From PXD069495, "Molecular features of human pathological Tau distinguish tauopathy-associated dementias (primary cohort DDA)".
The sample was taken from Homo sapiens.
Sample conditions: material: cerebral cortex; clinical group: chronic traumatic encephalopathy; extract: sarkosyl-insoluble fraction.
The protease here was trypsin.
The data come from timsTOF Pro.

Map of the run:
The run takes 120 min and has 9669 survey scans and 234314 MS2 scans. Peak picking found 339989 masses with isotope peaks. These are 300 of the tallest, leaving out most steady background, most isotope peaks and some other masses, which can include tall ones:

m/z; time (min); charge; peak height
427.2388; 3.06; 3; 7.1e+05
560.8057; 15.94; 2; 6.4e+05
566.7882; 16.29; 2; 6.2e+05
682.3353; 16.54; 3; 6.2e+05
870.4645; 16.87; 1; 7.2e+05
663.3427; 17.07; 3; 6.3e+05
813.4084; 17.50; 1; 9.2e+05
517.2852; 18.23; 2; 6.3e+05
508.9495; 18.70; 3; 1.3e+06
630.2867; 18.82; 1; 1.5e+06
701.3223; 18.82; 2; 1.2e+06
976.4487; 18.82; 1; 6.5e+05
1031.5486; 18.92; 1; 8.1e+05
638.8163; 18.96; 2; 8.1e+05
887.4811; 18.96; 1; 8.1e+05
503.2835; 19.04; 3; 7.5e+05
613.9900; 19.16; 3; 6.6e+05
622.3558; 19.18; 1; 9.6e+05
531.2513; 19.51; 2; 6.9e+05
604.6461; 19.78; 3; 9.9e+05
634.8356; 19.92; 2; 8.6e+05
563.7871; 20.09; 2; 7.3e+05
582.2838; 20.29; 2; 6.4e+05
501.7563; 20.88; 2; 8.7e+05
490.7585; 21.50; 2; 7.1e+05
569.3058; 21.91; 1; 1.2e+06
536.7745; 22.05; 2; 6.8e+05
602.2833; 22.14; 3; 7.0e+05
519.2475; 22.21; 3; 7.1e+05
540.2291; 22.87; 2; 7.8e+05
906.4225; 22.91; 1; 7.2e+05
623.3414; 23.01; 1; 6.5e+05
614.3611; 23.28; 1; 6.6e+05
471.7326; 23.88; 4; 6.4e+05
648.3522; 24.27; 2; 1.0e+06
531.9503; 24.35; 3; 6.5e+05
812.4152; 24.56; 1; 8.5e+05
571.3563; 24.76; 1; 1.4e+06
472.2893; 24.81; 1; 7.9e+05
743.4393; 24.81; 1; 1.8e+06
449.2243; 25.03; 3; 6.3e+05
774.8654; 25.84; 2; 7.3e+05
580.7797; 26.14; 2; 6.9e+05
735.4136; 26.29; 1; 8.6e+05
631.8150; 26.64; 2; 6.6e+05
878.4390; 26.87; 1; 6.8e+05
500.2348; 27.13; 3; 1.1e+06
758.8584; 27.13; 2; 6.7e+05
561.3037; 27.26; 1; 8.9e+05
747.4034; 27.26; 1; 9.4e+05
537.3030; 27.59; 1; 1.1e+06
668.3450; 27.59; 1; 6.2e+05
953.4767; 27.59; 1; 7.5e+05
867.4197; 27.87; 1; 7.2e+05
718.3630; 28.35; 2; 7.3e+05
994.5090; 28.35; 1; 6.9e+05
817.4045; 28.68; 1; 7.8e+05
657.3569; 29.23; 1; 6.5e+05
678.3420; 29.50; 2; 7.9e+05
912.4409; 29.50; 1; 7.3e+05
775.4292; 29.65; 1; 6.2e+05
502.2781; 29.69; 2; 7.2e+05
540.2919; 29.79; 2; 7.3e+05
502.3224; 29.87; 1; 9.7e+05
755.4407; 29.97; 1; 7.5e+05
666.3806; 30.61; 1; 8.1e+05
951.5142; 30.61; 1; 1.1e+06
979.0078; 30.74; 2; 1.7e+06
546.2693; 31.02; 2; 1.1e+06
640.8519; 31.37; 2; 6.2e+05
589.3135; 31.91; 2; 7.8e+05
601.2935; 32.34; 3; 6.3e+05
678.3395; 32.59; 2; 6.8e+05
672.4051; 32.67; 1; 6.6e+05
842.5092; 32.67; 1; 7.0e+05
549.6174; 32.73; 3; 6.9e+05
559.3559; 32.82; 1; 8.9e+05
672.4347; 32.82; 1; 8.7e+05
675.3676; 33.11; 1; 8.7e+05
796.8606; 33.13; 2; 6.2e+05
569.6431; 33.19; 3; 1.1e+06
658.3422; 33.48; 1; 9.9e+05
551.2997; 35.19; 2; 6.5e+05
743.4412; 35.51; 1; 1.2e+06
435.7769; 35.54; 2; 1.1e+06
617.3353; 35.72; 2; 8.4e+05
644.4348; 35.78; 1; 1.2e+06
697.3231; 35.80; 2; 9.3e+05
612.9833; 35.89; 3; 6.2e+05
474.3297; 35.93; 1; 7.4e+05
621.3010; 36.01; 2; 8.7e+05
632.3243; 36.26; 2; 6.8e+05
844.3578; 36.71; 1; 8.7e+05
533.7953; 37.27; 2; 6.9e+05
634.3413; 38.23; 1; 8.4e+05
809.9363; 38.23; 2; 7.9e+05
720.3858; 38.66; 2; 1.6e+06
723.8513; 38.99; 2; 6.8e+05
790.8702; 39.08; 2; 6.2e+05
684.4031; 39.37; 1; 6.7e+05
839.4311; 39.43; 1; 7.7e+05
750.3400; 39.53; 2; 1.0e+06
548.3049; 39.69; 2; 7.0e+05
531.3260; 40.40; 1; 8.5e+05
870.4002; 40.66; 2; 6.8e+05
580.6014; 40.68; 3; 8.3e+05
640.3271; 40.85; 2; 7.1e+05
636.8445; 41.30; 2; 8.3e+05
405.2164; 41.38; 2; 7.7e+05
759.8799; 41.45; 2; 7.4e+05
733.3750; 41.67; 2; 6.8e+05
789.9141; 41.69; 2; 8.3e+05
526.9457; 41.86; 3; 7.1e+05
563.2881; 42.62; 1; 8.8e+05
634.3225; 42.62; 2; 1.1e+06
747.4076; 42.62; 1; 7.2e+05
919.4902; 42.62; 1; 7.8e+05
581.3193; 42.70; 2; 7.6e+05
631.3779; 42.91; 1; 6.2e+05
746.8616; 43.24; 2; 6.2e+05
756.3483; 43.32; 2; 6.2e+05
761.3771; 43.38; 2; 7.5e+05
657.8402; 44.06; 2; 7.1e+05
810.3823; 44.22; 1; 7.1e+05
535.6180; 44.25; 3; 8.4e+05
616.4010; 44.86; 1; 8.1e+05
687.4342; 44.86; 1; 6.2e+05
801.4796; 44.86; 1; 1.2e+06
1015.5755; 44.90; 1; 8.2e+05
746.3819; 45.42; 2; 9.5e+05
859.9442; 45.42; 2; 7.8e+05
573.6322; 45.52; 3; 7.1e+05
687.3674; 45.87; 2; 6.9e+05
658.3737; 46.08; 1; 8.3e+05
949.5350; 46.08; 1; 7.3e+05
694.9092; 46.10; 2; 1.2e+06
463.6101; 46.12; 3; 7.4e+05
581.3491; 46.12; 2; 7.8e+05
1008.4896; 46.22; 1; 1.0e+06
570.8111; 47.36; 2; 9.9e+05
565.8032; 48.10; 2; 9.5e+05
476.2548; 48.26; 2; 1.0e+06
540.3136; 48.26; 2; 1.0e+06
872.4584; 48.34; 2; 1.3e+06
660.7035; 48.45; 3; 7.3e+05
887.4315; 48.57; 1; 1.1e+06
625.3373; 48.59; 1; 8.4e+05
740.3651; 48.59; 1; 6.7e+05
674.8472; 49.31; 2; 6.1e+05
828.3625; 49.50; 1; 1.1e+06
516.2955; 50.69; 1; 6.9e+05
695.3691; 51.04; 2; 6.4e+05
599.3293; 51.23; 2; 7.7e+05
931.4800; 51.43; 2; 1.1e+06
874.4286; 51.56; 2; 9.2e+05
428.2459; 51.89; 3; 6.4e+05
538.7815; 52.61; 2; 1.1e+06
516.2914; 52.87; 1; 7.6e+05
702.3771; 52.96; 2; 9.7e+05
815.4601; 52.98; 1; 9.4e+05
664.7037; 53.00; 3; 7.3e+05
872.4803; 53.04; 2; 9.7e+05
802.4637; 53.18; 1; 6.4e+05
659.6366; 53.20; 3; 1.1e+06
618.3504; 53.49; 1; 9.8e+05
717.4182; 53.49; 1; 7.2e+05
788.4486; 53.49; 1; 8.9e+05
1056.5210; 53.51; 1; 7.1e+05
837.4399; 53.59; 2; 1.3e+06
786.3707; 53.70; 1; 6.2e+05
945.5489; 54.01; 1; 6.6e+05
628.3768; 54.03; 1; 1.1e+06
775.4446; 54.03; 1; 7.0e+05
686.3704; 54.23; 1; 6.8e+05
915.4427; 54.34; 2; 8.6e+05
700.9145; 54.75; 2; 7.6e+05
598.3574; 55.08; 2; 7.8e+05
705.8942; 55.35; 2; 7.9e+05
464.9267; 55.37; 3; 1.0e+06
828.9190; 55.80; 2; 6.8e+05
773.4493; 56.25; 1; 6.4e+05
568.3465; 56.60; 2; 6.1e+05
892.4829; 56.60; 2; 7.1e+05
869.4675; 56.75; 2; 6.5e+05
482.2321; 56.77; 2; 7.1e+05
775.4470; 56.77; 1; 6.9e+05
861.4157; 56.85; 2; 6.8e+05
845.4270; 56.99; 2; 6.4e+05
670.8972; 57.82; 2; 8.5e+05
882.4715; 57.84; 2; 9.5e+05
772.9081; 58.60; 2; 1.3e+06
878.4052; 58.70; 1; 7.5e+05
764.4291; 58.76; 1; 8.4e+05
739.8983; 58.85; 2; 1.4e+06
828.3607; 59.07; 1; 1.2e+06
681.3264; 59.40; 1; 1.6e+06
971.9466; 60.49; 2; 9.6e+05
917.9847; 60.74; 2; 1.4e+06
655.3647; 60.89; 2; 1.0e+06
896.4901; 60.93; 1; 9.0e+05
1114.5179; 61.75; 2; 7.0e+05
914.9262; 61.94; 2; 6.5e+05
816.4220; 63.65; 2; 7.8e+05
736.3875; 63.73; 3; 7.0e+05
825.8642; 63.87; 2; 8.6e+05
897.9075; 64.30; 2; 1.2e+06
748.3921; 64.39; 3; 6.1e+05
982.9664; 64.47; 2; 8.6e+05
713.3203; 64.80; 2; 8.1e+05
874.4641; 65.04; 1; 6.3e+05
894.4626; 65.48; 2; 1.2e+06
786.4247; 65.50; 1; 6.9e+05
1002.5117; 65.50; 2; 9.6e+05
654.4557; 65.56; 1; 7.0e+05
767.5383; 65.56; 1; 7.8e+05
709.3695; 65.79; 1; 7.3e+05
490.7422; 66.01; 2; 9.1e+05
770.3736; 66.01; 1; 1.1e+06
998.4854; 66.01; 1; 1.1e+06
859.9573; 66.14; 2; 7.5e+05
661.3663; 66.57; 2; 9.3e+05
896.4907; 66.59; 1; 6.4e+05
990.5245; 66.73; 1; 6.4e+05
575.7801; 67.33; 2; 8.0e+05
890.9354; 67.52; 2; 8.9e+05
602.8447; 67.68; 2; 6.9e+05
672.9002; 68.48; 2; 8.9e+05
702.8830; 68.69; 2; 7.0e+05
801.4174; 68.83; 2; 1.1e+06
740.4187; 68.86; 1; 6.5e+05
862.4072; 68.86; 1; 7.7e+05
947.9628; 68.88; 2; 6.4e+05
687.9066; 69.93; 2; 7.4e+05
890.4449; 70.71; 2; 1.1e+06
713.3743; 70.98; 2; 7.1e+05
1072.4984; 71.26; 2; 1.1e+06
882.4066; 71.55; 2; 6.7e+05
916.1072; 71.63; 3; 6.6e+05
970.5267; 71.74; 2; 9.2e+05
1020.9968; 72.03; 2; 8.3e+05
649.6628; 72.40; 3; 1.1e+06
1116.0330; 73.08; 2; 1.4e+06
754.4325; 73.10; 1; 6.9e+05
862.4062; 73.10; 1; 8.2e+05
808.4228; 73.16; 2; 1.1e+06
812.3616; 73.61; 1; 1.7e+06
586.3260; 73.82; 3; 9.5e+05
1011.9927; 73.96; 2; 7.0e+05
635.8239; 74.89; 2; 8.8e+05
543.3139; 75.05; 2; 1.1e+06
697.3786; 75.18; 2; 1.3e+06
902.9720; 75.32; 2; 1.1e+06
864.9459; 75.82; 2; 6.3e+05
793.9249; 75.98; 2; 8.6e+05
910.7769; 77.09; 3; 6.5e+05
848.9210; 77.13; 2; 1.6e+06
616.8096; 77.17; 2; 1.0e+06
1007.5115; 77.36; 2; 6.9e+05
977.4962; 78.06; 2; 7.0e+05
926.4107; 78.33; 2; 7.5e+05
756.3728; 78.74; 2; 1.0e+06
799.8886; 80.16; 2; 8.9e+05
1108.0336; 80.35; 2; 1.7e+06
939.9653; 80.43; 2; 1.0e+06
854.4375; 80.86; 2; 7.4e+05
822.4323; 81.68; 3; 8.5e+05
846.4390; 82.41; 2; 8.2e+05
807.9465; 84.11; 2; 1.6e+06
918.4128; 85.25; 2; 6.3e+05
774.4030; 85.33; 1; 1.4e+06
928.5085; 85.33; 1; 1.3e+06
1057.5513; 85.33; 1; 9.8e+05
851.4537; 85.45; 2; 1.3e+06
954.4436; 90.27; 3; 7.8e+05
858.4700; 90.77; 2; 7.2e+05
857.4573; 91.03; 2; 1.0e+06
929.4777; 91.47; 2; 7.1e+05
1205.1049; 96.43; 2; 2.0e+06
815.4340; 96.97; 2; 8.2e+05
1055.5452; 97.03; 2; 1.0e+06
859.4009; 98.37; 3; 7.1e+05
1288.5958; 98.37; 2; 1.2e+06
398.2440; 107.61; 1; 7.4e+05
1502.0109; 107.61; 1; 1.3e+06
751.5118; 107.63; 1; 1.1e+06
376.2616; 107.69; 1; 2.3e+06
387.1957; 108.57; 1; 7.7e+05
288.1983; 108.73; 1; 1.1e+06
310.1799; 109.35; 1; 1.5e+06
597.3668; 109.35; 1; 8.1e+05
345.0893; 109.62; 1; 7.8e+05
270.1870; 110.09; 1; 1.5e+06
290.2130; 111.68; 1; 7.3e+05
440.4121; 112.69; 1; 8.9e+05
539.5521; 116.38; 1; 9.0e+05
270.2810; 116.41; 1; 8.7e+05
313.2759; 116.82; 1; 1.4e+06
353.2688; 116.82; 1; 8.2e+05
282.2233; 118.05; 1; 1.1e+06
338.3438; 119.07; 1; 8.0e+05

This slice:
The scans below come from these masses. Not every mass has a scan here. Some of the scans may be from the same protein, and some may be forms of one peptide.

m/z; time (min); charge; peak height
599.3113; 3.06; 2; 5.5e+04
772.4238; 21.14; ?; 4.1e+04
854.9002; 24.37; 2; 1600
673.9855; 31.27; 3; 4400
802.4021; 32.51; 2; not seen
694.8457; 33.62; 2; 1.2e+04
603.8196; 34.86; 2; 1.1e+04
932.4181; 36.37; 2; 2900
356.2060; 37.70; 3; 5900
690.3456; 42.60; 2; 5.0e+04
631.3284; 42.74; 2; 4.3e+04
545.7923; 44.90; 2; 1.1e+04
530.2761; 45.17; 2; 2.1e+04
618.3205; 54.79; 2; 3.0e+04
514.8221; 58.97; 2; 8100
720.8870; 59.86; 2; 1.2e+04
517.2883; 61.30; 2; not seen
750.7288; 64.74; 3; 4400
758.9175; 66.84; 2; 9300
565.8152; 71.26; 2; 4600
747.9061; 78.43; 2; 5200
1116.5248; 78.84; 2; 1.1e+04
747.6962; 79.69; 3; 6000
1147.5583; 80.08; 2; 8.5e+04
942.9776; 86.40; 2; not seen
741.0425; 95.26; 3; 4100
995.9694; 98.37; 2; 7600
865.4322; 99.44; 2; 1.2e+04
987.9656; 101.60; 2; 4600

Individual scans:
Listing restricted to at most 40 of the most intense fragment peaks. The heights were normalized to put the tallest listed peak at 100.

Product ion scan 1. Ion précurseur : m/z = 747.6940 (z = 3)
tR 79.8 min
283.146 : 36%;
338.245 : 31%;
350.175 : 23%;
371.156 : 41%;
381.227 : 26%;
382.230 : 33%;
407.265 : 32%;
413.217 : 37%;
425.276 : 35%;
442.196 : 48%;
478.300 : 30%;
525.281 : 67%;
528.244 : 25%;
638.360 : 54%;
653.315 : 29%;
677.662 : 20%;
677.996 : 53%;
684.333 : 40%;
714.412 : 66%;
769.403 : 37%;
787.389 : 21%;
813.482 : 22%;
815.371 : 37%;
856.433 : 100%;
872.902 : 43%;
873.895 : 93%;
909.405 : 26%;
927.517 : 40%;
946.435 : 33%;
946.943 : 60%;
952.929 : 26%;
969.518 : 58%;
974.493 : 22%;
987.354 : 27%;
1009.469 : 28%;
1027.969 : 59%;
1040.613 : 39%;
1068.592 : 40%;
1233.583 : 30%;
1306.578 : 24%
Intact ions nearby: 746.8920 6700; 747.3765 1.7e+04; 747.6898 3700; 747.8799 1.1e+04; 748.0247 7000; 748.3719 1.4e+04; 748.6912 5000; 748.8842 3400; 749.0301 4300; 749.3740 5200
Leading candidate: SVYFGDSC(pam)QDVLSMLGSPHK [90%]
From: Phagosome assembly factor 1 (PHAF1, Q9BSU1)
Ions assigned: y8 856.433, y5 525.281, y17++ 13C 946.943, y18++ 1027.969, y9 969.518, y6 638.360, y16++ 872.902, y10 1068.592, y7 769.403, y17++ 946.435, y3 381.227, b3 350.175

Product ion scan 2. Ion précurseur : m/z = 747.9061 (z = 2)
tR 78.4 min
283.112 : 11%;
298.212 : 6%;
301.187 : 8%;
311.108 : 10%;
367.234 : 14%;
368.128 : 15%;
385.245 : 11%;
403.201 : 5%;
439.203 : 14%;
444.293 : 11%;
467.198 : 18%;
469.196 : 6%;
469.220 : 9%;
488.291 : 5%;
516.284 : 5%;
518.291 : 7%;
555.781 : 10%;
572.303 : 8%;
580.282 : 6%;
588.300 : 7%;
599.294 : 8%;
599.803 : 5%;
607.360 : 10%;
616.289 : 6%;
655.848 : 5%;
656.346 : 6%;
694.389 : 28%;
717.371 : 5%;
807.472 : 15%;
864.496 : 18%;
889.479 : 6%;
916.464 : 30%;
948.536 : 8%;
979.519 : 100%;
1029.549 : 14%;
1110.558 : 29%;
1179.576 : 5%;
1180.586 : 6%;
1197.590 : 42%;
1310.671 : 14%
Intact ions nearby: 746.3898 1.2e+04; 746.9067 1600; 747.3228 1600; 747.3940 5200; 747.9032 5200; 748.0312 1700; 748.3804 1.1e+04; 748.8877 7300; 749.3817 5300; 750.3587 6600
Leading candidate: AILSMN(deam)GLSYGVIR [99%]
From: Disco-interacting protein 2 homolog B (DIP2B, Q9P265)
Ions assigned: y9 979.519, y11 1197.590, y10 1110.558, y6 694.389, y8 864.496, y7 807.472, b4-H2O 367.234, y12 1310.671, b4 385.245, y4 444.293, y10++ 555.781, y5 607.360, y11++ 599.294, b3 298.212, y12++ 13C 656.346, y11-NH3 1180.586, b5 516.284, y12++ 655.848, y11-H2O 1179.576, a5 488.291

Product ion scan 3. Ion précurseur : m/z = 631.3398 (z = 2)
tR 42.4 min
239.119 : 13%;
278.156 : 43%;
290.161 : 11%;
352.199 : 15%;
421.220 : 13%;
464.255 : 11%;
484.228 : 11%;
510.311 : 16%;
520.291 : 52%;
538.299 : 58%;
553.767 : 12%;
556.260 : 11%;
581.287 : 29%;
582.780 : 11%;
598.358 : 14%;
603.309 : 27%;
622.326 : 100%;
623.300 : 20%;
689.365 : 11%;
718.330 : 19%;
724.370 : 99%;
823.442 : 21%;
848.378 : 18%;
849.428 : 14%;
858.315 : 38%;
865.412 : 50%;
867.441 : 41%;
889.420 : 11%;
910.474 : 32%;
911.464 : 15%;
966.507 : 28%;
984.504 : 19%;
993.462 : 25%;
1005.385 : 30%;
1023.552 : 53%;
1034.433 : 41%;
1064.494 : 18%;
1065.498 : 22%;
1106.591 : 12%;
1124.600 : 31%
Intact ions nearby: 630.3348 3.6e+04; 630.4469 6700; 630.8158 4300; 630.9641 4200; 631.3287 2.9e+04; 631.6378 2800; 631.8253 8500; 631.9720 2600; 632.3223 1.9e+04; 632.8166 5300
Leading candidate: HTISVPYSVMK [99%]
From: Disco-interacting protein 2 homolog B (DIP2B, Q9P265)
Ions assigned: prec-H2O++ 622.326, y6 724.370, b5 538.299, y9 1023.552, b5-H2O 520.291, y2 278.156, b8-H2O 867.441, y8 910.474, y10 1124.600, b9-H2O 966.507, y7 823.442, b3 352.199, b4-H2O 421.220, y10-H2O 1106.591, y4 464.255

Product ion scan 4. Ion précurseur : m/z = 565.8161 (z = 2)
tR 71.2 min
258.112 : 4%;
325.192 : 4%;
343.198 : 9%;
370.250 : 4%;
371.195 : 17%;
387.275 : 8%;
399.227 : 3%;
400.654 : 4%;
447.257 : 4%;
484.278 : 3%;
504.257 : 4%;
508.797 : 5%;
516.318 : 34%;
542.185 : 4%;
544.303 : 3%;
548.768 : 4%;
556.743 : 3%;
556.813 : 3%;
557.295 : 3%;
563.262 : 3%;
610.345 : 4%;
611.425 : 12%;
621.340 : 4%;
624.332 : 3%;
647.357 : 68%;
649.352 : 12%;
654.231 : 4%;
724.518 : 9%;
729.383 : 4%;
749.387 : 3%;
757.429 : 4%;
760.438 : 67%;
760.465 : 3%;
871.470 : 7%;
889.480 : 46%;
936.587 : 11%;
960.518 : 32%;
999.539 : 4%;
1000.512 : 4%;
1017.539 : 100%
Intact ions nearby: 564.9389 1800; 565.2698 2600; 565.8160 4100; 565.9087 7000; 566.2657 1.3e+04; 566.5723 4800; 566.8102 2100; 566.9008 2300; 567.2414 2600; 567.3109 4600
Leading candidate: IGAELMELVR [99%]
From: NCK-interacting protein with SH3 domain (NCKIPSD, Q9NZQ3)
Ions assigned: y9 1017.539, y5 647.357, y6 760.438, y7 889.480, y4 516.318, y8 960.518, b4 371.195, a4 343.198, y3 387.275, y7-H2O 871.470, y9-H2O 999.539, y3-NH3 370.250, y9-NH3 1000.512, b5 484.278, prec-NH3++ 557.295, prec-H2O++ 556.813

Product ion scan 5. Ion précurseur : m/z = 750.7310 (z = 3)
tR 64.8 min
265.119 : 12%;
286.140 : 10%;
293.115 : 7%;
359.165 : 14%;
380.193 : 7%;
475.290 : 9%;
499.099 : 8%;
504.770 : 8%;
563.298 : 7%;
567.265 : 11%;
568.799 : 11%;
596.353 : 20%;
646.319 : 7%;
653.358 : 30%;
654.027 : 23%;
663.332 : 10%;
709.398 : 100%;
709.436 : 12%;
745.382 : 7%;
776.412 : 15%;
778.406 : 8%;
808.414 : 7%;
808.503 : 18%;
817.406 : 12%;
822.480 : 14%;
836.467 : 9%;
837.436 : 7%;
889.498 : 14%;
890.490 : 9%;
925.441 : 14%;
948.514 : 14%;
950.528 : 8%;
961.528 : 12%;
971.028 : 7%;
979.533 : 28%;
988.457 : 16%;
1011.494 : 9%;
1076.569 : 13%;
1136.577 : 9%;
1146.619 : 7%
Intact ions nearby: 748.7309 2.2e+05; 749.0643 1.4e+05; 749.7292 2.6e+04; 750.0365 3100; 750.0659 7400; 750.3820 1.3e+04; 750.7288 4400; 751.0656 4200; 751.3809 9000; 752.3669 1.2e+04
Leading candidate: YEPNFAHGLASLQIPHGATVK [90%]
From: Phagosome assembly factor 1 (PHAF1, Q9BSU1)
Ions assigned: y7 709.398, y19+++ 653.358, y19++ 979.533, y8 822.480, a2 265.119, int. PNFAH 567.265, y5 475.290, y9 950.528, y19-NH3++ 971.028, b2 293.115

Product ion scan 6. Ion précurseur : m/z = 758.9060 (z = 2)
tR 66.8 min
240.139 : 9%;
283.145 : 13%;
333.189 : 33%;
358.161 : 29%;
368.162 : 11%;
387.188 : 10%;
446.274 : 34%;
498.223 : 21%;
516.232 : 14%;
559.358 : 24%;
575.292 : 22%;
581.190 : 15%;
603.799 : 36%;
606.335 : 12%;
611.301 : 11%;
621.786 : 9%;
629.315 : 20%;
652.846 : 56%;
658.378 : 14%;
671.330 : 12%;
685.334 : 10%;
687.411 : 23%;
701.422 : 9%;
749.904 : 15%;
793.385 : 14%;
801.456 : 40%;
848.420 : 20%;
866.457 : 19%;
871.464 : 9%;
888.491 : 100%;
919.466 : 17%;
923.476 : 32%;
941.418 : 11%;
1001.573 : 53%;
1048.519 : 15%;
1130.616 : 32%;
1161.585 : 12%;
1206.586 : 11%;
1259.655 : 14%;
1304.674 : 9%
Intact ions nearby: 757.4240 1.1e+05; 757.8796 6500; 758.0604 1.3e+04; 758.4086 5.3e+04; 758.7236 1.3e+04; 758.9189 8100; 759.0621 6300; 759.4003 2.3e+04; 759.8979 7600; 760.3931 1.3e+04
Leading candidate: GTVEELSNQILSAR [99%]
From: Protein FAM81A (FAM81A, Q8TBF8)
Ions assigned: y8 888.491, y9 1001.573, y7 801.456, y4 446.274, y3 333.189, y10 1130.616, int. VEE 358.161, y5 559.358, y6 687.411, b5-H2O 498.223, b6 629.315, prec-H2O++ 749.904, b5 516.232, y11 1259.655, b6-H2O 611.301, b9-NH3 941.418, b4 387.188, y8-NH3 871.464, b3-H2O 240.139

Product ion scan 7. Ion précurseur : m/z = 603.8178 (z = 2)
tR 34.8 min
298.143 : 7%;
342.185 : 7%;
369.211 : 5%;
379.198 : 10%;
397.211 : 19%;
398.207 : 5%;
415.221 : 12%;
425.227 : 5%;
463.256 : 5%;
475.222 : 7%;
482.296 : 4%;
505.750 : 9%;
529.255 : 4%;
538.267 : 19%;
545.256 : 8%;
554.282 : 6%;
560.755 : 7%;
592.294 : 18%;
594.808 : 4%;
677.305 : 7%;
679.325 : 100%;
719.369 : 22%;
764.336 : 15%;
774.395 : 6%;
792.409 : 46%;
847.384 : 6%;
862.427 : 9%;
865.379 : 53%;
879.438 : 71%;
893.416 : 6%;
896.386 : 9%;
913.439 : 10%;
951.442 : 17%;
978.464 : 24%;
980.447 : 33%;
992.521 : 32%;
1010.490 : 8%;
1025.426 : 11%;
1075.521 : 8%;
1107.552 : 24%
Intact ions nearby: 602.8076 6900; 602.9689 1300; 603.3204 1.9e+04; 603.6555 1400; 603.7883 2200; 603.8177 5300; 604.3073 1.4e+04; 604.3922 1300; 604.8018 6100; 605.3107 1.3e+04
Leading candidate: VDLSISEQSTK [99%]
From: Protein FAM81A (FAM81A, Q8TBF8)
Ions assigned: y6 679.325, y8 879.438, y7 792.409, y9 992.521, y10 1107.552, b4-H2O 397.211, y5 592.294, b4 415.221, y8-NH3 862.427, y10++ 554.282, y7-H2O 774.395, y4 463.256, prec-H2O++ 594.808

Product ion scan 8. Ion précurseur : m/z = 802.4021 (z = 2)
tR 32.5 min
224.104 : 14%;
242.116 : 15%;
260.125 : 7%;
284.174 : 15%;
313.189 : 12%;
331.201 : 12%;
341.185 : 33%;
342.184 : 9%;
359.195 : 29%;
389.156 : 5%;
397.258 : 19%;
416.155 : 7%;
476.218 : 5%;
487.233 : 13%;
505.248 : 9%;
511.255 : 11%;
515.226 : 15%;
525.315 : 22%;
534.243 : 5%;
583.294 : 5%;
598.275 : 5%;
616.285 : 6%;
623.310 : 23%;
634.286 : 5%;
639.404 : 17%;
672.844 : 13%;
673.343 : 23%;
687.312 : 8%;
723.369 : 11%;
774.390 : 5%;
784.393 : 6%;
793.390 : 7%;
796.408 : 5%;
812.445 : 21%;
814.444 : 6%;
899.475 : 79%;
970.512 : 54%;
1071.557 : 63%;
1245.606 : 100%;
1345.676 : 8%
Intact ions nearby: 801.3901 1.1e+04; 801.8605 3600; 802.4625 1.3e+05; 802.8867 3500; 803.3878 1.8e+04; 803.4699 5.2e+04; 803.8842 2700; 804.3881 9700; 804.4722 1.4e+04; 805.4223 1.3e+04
Leading candidate: GTTVC(pam)TASC(pam)LQLHK [99%]
From: Disco-interacting protein 2 homolog B (DIP2B, Q9P265)
Ions assigned: y10 1245.606, y7 899.475, y9 1071.557, y8 970.512, b4-H2O 341.185, b4 359.195, y10++ 623.310, y4 525.315, y6 812.445, y3 397.258, y2 284.174, b3-H2O 242.116, b5-H2O 515.226, y11++ 672.844, y12++ 723.369, b7-H2O 687.312, b3 260.125, prec-H2O++ 793.390, b6-H2O 616.285, int. TTVC(pam) 476.218, b6 634.286

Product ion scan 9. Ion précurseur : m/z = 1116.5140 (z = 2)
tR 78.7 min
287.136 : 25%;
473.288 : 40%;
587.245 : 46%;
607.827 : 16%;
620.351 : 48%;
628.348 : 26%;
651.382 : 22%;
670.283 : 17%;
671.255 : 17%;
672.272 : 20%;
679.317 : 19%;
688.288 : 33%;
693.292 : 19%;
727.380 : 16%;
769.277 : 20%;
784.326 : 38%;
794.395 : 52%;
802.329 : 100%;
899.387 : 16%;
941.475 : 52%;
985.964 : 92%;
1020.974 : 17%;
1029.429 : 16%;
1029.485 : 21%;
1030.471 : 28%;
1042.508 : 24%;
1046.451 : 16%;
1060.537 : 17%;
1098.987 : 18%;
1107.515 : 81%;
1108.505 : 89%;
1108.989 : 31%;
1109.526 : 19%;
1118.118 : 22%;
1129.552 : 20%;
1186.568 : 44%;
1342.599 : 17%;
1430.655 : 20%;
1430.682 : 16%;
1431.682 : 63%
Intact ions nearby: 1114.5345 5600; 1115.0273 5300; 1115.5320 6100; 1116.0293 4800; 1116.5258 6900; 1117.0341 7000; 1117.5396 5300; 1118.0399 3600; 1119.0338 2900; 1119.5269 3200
Leading candidate: SSSPNNTNPFGSTFC(pam)FGLQR [99%]
From: Phagosome assembly factor 1 (PHAF1, Q9BSU1)
Ions assigned: b8 802.329, y17++ 985.964, prec-H2O++ 1107.515, y6 794.395, y7 941.475, y5 620.351, b6 587.245, y10 1186.568, y4 473.288, b8-H2O 784.326, b7 688.288, y8 1042.508, y18++ 1029.485, y9 1129.552, b7-H2O 670.283, b7-NH3 671.255, y18-NH3++ 1020.974, b10-NH3 1029.429, b10 1046.451, y12 1430.682, b9 899.387

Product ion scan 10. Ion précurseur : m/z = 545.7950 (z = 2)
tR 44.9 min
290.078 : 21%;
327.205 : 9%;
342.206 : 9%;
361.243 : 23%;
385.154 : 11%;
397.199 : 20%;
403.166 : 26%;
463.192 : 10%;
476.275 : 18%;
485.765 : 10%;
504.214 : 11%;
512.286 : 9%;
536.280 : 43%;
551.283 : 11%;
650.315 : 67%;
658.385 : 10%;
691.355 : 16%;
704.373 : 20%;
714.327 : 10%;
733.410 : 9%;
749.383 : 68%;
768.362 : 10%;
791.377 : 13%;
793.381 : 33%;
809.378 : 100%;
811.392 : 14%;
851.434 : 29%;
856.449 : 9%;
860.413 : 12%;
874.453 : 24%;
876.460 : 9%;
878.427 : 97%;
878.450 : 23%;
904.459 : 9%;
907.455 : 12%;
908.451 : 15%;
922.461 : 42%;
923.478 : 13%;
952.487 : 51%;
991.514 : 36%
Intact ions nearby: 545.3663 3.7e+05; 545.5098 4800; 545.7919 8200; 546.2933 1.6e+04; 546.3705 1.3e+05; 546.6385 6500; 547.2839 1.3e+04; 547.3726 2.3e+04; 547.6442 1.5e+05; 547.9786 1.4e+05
Leading candidate: VIEVC(pam)DLTK [99%]
From: Phagosome assembly factor 1 (PHAF1, Q9BSU1)
Ions assigned: y7 878.427, y6 749.383, y5 650.315, y8 991.514, int. EVC(pam) 403.166, y3 361.243, y4 476.275, y7-H2O 860.413, int. EVC(pam)-H2O 385.154, int. C(pam)DLT 504.214, b3 342.206

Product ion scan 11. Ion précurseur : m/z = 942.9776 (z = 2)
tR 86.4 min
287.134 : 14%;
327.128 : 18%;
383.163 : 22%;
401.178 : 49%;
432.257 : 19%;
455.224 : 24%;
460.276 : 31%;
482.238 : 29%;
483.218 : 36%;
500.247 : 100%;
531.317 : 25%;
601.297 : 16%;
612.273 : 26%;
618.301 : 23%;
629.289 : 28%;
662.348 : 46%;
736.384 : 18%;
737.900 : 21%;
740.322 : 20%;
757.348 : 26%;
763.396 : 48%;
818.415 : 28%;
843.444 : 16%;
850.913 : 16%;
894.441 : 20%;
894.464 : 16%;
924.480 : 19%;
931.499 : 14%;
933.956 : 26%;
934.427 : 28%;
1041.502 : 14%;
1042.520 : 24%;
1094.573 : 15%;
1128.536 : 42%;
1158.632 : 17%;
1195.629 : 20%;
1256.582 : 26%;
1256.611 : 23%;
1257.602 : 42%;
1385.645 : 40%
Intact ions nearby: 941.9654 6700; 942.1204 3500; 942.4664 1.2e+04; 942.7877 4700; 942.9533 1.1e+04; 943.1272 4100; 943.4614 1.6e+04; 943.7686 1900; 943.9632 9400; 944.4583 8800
Leading candidate: AEVN(deam)AGFTAVYESIGSLR [35%]; alternatively AEVNAGFTAVYESIGSLR isolated at M+1 [25%]; alternatively VYDISRWAQRHPGGSR [10%]
From: Protein FAM81A (FAM81A, Q8TBF8), if the peptide is right
Ions assigned, taking the likeliest candidate: prec-H2O++ 933.956, y11 1195.629, y4 432.257, y8 924.480, y10 1094.573

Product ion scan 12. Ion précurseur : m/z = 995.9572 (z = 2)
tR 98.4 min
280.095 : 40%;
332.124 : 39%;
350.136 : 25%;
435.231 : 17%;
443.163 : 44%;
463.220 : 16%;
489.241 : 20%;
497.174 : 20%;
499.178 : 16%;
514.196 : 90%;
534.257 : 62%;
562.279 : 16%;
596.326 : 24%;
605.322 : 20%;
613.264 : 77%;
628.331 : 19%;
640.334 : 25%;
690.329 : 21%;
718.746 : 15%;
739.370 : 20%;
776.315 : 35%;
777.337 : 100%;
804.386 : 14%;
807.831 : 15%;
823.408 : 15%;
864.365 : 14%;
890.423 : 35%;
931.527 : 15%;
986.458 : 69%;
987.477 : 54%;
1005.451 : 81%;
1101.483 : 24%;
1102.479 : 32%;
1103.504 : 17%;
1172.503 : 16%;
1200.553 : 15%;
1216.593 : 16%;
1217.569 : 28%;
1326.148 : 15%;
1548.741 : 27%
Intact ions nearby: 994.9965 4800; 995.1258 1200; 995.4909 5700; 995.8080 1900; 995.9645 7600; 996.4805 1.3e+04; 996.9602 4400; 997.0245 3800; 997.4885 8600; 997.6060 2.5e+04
Leading candidate: DSFLADQLDPIYVAYNM(ox) [99%]
From: Disco-interacting protein 2 homolog B (DIP2B, Q9P265)
Ions assigned: b7 777.337, y4 514.196, b9 1005.451, y5 613.264, y8 986.458, b5 534.257, y3 443.163, y2 280.095, b3-H2O 332.124, b8 890.423, y6 776.315, y9 13C 1102.479, b14 1548.741, b3 350.136, y9 1101.483, y4-NH3 497.174, b4 463.220

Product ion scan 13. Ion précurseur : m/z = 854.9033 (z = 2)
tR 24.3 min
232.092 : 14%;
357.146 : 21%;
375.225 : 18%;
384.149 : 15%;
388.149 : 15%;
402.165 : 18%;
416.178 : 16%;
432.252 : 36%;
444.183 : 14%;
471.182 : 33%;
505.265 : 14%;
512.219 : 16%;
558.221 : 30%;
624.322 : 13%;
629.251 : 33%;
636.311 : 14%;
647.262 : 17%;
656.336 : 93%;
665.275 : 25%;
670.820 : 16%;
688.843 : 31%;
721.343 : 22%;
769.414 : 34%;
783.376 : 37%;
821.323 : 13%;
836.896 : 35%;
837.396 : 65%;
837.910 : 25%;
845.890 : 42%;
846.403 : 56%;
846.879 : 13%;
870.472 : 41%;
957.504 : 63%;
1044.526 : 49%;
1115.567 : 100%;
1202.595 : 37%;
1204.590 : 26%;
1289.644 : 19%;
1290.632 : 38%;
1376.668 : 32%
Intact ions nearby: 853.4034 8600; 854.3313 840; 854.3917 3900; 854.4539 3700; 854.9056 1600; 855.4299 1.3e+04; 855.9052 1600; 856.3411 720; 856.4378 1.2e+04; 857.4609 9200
Leading candidate: GSSTSSSASSTLSHGEVK [99%]
From: Disco-interacting protein 2 homolog B (DIP2B, Q9P265)
Ions assigned: y11 1115.567, y6 656.336, y9 957.504, prec-NH3++ 846.403, y10 1044.526, prec-H2O++ 845.890, y8 870.472, y12 1202.595, y4 432.252, y7 769.414, y14 1376.668, y14++ 688.843, b8 665.275, y13 1289.644, b5-H2O 402.165, y3 375.225, b8-H2O 647.262, y13-H2O++ 636.311, b3 232.092, b10-H2O 821.323

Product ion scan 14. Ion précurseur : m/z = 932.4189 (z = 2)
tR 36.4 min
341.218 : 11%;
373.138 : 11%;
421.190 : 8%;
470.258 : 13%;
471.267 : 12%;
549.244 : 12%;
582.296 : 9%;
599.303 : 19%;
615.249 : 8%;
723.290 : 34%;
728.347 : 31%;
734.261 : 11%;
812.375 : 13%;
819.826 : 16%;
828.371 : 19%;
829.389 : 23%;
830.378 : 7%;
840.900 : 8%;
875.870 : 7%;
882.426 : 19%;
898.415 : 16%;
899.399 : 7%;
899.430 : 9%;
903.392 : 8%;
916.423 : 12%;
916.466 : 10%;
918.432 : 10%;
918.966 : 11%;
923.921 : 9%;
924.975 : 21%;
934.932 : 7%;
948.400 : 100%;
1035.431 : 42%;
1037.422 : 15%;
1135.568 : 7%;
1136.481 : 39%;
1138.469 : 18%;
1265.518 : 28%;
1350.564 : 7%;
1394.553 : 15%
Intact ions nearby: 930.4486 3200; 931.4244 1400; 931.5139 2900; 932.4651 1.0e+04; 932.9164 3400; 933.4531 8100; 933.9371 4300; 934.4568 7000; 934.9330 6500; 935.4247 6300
Leading candidate: ILNEEETSPQC(pam)QMDR [99%]
From: NCK-interacting protein with SH3 domain (NCKIPSD, Q9NZQ3)
Ions assigned: y7 948.400, y8 1035.431, y9 1136.481, y5 723.290, b6 728.347, y10 1265.518, b7 829.389, b5 599.303, b8-H2O 898.415, y11 1394.553, b4 470.258, b7-NH3 812.375, y4 549.244, b8 916.423, b3 341.218, int. NEE 373.138, y3 421.190, y14++ 875.870, b8-NH3 899.399

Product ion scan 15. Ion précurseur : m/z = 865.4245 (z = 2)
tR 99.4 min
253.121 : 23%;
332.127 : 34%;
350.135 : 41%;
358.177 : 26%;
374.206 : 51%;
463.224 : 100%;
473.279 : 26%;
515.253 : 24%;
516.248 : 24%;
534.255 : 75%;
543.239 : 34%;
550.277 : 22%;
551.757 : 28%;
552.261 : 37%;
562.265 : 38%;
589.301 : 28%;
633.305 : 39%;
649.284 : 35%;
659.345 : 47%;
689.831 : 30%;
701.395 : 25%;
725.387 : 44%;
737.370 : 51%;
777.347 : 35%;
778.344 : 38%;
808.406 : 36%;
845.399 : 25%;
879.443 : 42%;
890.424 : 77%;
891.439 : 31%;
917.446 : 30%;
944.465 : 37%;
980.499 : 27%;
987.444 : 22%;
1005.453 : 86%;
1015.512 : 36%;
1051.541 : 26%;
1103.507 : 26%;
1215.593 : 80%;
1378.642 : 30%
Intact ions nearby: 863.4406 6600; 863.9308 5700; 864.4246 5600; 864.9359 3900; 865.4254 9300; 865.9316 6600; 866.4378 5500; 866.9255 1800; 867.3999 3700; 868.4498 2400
Against scan 12, this peptide measures about 261.07 Da lighter. Recurring here: scan 12's b3, b4, b5, b7, b8 and b9. Shifted by that mass: scan 12's y6 to 515.253 (y4 here), y8 to 725.387 (y6 here).
Leading candidate: DSFLADQLDPIYVAY [99%]
From: Disco-interacting protein 2 homolog B (DIP2B, Q9P265)
Ions assigned: b4 463.224, b9 1005.453, b11 1215.593, b8 890.424, b5 534.255, int. PIY 374.206, y6 725.387, b3 350.135, b7 777.347, b6 649.284, b3-H2O 332.127, b12 1378.642, int. PIYV 473.279, b5-H2O 516.248, y4 515.253, y2 253.121, b9-H2O 987.444

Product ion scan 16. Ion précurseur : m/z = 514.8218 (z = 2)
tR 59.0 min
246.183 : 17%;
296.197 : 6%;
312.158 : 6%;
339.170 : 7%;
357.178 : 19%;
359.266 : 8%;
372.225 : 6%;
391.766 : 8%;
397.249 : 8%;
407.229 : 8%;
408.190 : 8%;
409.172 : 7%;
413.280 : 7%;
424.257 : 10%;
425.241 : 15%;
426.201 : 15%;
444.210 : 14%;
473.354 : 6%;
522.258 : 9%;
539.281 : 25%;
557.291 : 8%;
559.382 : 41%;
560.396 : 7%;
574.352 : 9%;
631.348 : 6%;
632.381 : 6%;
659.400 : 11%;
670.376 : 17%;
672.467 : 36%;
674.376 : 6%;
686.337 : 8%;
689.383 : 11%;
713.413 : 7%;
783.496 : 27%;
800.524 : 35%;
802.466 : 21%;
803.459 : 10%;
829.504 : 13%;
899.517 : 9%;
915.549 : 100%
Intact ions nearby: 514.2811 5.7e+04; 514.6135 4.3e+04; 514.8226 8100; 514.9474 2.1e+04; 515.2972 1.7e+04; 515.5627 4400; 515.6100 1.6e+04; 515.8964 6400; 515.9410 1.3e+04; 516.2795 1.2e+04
Leading candidate: IDQLSLIVK [99%]
From: Protein FAM81A (FAM81A, Q8TBF8)
Ions assigned: y8 915.549, y5 559.382, y6 672.467, y7 800.524, y7-NH3 783.496, b5-H2O 539.281, b3 357.178, b6 670.376, y2 246.183, int. DQLS 444.210, y3 359.266, y7-H2O++ 391.766, b5 557.291, b3-H2O 339.170

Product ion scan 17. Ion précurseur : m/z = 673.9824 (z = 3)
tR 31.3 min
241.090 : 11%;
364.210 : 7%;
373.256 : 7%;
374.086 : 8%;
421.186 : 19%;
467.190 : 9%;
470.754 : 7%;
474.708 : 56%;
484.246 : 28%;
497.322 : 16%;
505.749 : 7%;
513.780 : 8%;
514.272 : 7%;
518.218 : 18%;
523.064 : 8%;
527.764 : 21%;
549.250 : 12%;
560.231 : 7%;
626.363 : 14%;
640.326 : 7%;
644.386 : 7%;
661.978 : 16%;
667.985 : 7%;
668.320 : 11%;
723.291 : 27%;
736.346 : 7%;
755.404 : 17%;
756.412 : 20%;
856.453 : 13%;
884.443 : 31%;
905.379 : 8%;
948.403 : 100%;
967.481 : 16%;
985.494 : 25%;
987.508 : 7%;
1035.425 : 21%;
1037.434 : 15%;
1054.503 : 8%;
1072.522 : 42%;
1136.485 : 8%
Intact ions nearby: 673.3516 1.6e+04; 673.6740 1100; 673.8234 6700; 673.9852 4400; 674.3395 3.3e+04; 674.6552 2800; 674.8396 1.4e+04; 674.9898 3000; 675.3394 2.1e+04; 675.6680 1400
Relative to scan 14, this peptide measures about 156.10 Da heavier. Recurring here: scan 14's y3, y4, y5, y7, y8 and y9. Moved by the same mass: scan 14's b3 to 497.322 (b4 here), b4 to 626.363 (b5 here), b5 to 755.404 (b6 here), b6 to 884.443 (b7 here), b7 to 985.494 (b8 here).
Leading candidate: RILNEEETSPQC(pam)QMDR [99%]
From: NCK-interacting protein with SH3 domain (NCKIPSD, Q9NZQ3)
Ions assigned: y7 948.403, y7++ 474.708, b9 1072.522, b7 884.443, b8-H2O++ 484.246, y5 723.291, b8 985.494, b9-H2O++ 527.764, y8 1035.425, y3 421.186, y8++ 518.218, b6 755.404, b4 497.322, b8-H2O 967.481, b5 626.363, a7 856.453, y4 549.250, prec-H2O+++ 13C 668.320, b9-H2O 1054.503, y9 1136.485, prec-H2O+++ 667.985, b11-H2O++ 640.326, b12++ 736.346, y9-NH3++ 560.231

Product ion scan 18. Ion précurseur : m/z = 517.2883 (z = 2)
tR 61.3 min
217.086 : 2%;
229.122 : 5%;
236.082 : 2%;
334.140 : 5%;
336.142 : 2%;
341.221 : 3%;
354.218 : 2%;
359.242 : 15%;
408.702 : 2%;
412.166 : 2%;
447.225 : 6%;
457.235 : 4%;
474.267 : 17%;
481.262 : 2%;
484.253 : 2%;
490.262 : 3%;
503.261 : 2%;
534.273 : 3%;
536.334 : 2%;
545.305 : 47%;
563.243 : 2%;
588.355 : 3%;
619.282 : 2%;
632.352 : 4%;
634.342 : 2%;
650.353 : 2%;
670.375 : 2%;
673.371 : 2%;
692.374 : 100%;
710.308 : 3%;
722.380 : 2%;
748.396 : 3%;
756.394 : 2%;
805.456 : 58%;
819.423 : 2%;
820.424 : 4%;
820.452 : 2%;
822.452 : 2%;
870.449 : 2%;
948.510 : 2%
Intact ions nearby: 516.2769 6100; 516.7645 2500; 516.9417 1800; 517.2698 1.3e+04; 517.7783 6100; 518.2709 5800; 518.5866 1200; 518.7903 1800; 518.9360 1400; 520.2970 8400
Leading candidate: EVIFADLAR [99%]
From: NCK-interacting protein with SH3 domain (NCKIPSD, Q9NZQ3)
Ions assigned: y6 692.374, y7 805.456, y5 545.305, y4 474.267, y3 359.242, int. IFAD 447.225, b2 229.122, int. FAD 334.140, y4-NH3 457.235

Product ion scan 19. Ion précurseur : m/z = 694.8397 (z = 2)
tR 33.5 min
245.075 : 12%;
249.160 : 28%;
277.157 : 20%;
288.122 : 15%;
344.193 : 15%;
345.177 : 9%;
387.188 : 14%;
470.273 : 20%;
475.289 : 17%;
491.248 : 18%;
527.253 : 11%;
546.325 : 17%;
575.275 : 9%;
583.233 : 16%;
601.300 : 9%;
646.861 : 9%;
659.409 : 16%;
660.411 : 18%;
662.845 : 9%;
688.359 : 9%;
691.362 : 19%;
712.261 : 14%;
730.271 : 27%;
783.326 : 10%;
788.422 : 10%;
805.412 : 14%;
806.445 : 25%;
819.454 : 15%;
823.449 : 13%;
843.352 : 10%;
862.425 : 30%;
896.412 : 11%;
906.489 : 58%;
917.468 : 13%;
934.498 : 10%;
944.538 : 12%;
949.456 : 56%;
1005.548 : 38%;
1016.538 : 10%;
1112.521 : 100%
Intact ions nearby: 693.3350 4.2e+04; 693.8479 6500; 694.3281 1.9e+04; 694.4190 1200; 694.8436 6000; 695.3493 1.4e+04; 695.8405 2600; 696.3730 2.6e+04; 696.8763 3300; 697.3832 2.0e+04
Leading candidate: YIYSGNSLQDTK [99%]
From: Phagosome assembly factor 1 (PHAF1, Q9BSU1)
Ions assigned: y10 1112.521, y9 949.456, y8 862.425, a2 249.160, b2 277.157, y6 691.362, y4 491.248, y7 805.412, b4 527.253, y3-H2O 345.177

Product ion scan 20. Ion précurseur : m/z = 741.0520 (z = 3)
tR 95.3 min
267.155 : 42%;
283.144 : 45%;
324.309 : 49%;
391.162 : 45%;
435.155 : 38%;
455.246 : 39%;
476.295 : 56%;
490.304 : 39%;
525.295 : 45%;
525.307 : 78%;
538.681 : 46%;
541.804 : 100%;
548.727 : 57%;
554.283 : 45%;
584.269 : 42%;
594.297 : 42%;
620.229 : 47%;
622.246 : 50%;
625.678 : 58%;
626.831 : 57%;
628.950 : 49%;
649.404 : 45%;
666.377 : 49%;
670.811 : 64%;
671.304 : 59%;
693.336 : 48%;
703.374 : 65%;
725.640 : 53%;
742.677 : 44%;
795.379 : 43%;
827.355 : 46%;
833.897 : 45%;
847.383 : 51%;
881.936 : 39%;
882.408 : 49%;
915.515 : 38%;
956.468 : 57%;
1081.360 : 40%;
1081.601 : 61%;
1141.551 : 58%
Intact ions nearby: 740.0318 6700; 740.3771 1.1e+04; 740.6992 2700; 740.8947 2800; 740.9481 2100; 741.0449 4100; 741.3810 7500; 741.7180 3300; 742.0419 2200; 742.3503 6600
Leading candidate: GEPLGVIC(pam)NWPPALESALQR [60%]
From: Disco-interacting protein 2 homolog B (DIP2B, Q9P265), if the peptide is right
Ions assigned: y6 703.374, y10 1081.601, b7 666.377

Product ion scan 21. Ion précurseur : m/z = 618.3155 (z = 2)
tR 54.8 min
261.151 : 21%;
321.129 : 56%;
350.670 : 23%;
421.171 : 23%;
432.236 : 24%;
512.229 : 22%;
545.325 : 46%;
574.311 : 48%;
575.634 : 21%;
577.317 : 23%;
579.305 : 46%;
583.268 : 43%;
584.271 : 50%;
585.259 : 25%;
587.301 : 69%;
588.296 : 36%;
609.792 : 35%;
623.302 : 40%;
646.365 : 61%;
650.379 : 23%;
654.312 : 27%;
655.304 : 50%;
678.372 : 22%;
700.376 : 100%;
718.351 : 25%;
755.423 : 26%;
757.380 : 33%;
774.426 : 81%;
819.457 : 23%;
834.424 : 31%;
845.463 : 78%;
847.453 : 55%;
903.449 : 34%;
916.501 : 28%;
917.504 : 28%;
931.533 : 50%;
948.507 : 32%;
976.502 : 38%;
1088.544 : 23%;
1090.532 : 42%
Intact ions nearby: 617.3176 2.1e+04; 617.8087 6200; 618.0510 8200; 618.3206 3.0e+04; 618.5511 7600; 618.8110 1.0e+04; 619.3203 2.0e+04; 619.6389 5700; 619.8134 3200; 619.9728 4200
Leading candidate: FGDAAQTLWAR [99%]
From: Disco-interacting protein 2 homolog B (DIP2B, Q9P265)
Ions assigned: y6 774.426, y7 845.463, y5 646.365, y4 545.325, y8 13C 917.504, y8 916.501, y3 432.236, y10 1088.544

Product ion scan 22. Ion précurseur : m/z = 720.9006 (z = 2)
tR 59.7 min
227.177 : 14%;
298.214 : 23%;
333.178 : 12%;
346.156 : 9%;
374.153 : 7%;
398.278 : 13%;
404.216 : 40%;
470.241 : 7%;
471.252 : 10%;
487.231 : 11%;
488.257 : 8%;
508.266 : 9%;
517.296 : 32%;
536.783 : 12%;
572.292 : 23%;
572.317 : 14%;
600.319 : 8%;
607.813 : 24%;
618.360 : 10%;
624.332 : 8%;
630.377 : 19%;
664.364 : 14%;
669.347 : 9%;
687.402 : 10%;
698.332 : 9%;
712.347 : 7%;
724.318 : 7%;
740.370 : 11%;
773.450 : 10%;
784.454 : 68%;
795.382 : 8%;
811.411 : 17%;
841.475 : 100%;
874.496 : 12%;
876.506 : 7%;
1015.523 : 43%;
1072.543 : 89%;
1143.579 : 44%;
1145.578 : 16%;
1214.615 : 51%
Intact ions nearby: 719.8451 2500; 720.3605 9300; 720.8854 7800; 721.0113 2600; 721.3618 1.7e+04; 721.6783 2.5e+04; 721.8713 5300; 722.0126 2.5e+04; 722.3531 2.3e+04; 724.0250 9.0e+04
Leading candidate: LLAAGC(pam)GPGLLADAK [99%]
From: Phagosome assembly factor 1 (PHAF1, Q9BSU1)
Ions assigned: y9 841.475, y11 1072.543, y8 784.454, y13 1214.615, y12 1143.579, y10 1015.523, y4 404.216, y5 517.296, y13++ 607.813, b3 298.214, y12++ 572.292, y6 630.377, b9 811.411, y14++ 664.364, a6 572.317, b2 227.177, y3 333.178, y11++ 536.783, y7 687.402, y10++ 508.266, b6 600.319

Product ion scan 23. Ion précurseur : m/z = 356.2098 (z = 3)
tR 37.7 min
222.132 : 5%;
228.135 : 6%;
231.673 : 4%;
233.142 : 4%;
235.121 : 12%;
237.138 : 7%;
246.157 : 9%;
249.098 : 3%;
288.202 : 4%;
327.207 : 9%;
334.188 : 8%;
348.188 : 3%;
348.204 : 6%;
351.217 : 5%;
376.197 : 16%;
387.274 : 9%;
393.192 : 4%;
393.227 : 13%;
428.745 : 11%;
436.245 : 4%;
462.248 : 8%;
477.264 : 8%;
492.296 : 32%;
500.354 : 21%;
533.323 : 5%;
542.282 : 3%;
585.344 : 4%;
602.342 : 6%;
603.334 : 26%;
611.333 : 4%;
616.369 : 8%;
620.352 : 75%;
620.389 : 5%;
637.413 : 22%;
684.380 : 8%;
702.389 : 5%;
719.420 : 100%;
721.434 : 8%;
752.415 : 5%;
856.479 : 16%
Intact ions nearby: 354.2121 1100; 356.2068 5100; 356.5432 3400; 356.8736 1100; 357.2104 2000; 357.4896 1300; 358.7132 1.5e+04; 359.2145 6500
Leading candidate: IPHVQVFAR [99%]
From: Endoplasmic reticulum transmembrane helix translocase (ATP13A1, Q9HD20)
Ions assigned: y6 719.420, y5 620.352, y4 492.296, y5-NH3 603.334, y7 856.479, y3-NH3 376.197, y3 393.227, int. PH 235.121, y7++ 428.745, y2 246.157, int. PHVQ 462.248, y8++ 477.264, int. PHV 334.188, b3 348.204, int. VQ 228.135, y6-NH3 702.389

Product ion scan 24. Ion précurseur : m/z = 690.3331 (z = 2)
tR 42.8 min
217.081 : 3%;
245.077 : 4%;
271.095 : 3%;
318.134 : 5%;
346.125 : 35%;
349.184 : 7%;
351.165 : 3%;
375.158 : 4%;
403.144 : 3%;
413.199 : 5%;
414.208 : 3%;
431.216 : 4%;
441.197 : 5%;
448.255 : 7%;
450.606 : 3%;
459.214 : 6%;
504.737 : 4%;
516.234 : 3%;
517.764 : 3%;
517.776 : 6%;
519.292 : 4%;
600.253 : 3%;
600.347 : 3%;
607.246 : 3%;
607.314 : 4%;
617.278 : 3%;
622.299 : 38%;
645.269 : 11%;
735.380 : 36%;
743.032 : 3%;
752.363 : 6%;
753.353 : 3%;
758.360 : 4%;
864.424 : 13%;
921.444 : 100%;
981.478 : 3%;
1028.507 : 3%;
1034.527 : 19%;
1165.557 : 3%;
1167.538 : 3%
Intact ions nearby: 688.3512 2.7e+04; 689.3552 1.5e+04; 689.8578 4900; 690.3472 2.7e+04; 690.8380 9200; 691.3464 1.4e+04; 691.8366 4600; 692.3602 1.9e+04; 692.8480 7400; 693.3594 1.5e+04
Leading candidate: TDEIGEIC(pam)VSSR [99%]
From: Disco-interacting protein 2 homolog B (DIP2B, Q9P265)
Ions assigned: y8 921.444, y5 622.299, y6 735.380, b3 346.125, y9 1034.527, y7 864.424, b6 645.269, y4 448.255, y3 349.184, b4 459.214, b4-H2O 441.197, a3 318.134, y4-NH3 431.216, b7 758.360, int. DE 245.077, a6 617.278, y9++ 517.764, b5 516.234, b2 217.081

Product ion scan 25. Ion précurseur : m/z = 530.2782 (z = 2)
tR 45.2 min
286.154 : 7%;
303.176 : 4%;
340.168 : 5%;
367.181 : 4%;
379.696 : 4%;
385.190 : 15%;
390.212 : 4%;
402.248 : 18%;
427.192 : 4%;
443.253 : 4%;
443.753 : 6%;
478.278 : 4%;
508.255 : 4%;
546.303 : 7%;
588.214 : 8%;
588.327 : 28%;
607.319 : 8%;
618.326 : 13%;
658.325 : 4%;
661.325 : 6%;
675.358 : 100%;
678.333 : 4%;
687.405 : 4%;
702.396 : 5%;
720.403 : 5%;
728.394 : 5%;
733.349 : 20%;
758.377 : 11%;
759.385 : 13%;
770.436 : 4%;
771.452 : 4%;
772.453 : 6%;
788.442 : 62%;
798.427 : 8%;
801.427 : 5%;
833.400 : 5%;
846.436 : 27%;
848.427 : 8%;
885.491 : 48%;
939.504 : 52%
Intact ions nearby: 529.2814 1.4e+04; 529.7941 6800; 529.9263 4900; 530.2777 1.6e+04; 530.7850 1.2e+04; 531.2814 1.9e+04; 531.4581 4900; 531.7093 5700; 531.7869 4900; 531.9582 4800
Leading candidate: C(pam)PLSWVQR [99%]
From: Disco-interacting protein 2 homolog B (DIP2B, Q9P265)
Ions assigned: y5 675.358, y6 788.442, y7 885.491, y4 588.327, y3 402.248, b3 385.190, y2-NH3 286.154, y7++ 443.253, y2 303.176, y5-NH3 658.325, y6-H2O 770.436, b3-H2O 367.181

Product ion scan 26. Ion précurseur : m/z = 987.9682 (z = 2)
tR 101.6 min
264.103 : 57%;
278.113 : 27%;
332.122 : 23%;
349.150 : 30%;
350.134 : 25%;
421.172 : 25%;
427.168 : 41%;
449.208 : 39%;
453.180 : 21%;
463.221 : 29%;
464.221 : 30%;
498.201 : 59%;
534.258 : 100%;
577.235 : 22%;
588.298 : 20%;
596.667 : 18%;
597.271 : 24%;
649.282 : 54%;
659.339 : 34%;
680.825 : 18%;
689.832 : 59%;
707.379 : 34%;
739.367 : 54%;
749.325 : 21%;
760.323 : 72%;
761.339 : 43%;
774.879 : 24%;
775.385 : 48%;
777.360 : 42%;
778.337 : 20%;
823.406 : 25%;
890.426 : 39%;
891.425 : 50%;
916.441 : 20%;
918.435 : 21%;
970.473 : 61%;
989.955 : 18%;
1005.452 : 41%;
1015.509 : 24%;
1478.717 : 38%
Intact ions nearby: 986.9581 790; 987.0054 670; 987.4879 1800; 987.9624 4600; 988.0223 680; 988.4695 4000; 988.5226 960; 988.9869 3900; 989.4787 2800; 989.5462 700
Against scan 12, this peptide measures about 15.98 Da lighter. Recurring here: that scan's b3, b4, b5, b8 and b9. Shifted by that mass: scan 12's y6 to 760.323, y8 to 970.473.
Leading candidate: DSFLADQLDPIYVAYNM [99%]
From: Disco-interacting protein 2 homolog B (DIP2B, Q9P265)
Ions assigned: b5 534.258, y6 760.323, y8 970.473, y4 498.201, y2 264.103, b6 649.282, b9 1005.452, y3 427.168, b8 890.426, int. PIYVAY 707.379, int. AYN 349.150, b4 463.221, int. YN 278.113, b3 350.134, y5 597.271, b3-H2O 332.122

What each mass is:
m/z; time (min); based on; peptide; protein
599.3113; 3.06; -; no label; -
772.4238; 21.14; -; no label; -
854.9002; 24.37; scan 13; GSSTSSSASSTLSHGEVK; DIP2B
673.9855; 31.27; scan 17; RILNEEETSPQC(pam)QMDR; NCKIPSD
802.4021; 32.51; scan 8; GTTVC(pam)TASC(pam)LQLHK; DIP2B
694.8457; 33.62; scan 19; YIYSGNSLQDTK; PHAF1
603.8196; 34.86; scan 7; VDLSISEQSTK; FAM81A
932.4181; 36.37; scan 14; ILNEEETSPQC(pam)QMDR; NCKIPSD
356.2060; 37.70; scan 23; IPHVQVFAR; ATP13A1
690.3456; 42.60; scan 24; TDEIGEIC(pam)VSSR; DIP2B
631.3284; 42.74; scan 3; HTISVPYSVMK; DIP2B
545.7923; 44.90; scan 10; VIEVC(pam)DLTK; PHAF1
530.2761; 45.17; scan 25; C(pam)PLSWVQR; DIP2B
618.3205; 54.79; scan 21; FGDAAQTLWAR; DIP2B
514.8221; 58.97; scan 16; IDQLSLIVK; FAM81A
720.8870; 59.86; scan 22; LLAAGC(pam)GPGLLADAK; PHAF1
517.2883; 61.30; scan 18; EVIFADLAR; NCKIPSD
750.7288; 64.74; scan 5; YEPNFAHGLASLQIPHGATVK; PHAF1
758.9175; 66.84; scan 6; GTVEELSNQILSAR; FAM81A
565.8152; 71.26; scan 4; IGAELMELVR; NCKIPSD
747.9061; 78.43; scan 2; AILSMN(deam)GLSYGVIR; DIP2B
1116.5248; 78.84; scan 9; SSSPNNTNPFGSTFC(pam)FGLQR; PHAF1
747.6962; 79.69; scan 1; SVYFGDSC(pam)QDVLSMLGSPHK; PHAF1
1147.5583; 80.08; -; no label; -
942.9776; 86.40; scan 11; AEVN(deam)AGFTAVYESIGSLR (only a guess); FAM81A, if the peptide is right
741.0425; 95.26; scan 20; GEPLGVIC(pam)NWPPALESALQR (uncertain); DIP2B, if the peptide is right
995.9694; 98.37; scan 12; DSFLADQLDPIYVAYNM(ox); DIP2B
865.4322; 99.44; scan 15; DSFLADQLDPIYVAY; DIP2B
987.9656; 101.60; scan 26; DSFLADQLDPIYVAYNM; DIP2B

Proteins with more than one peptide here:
- Scans 1, 5, 9, 10, 19 and 22: 6 peptides of Phagosome assembly factor 1 (PHAF1, Q9BSU1). These scans cover residues 78-86, 149-169, 172-183, 217-231, 238-257 and 371-390 of its 422 residues.
- Scans 2, 3, 8, 12, 13, 15, 21, 24, 25 and 26: 9 peptides of Disco-interacting protein 2 homolog B (DIP2B, Q9P265). These scans cover residues 181-198, 580-590, 592-599, 695-708, 746-757, 1015-1028, 1424-1434 and 1560-1576 of its 1576 residues. Scan 20 may belong here too.
- Scans 4, 14, 17 and 18: 4 peptides of NCK-interacting protein with SH3 domain (NCKIPSD, Q9NZQ3). These scans cover residues 312-321, 383-391 and 689-704 of its 722 residues.
- Scans 6, 7 and 16: 3 peptides of Protein FAM81A (FAM81A, Q8TBF8). These scans cover residues 189-199, 220-233 and 251-259 of its 368 residues. Scan 11 may belong here too.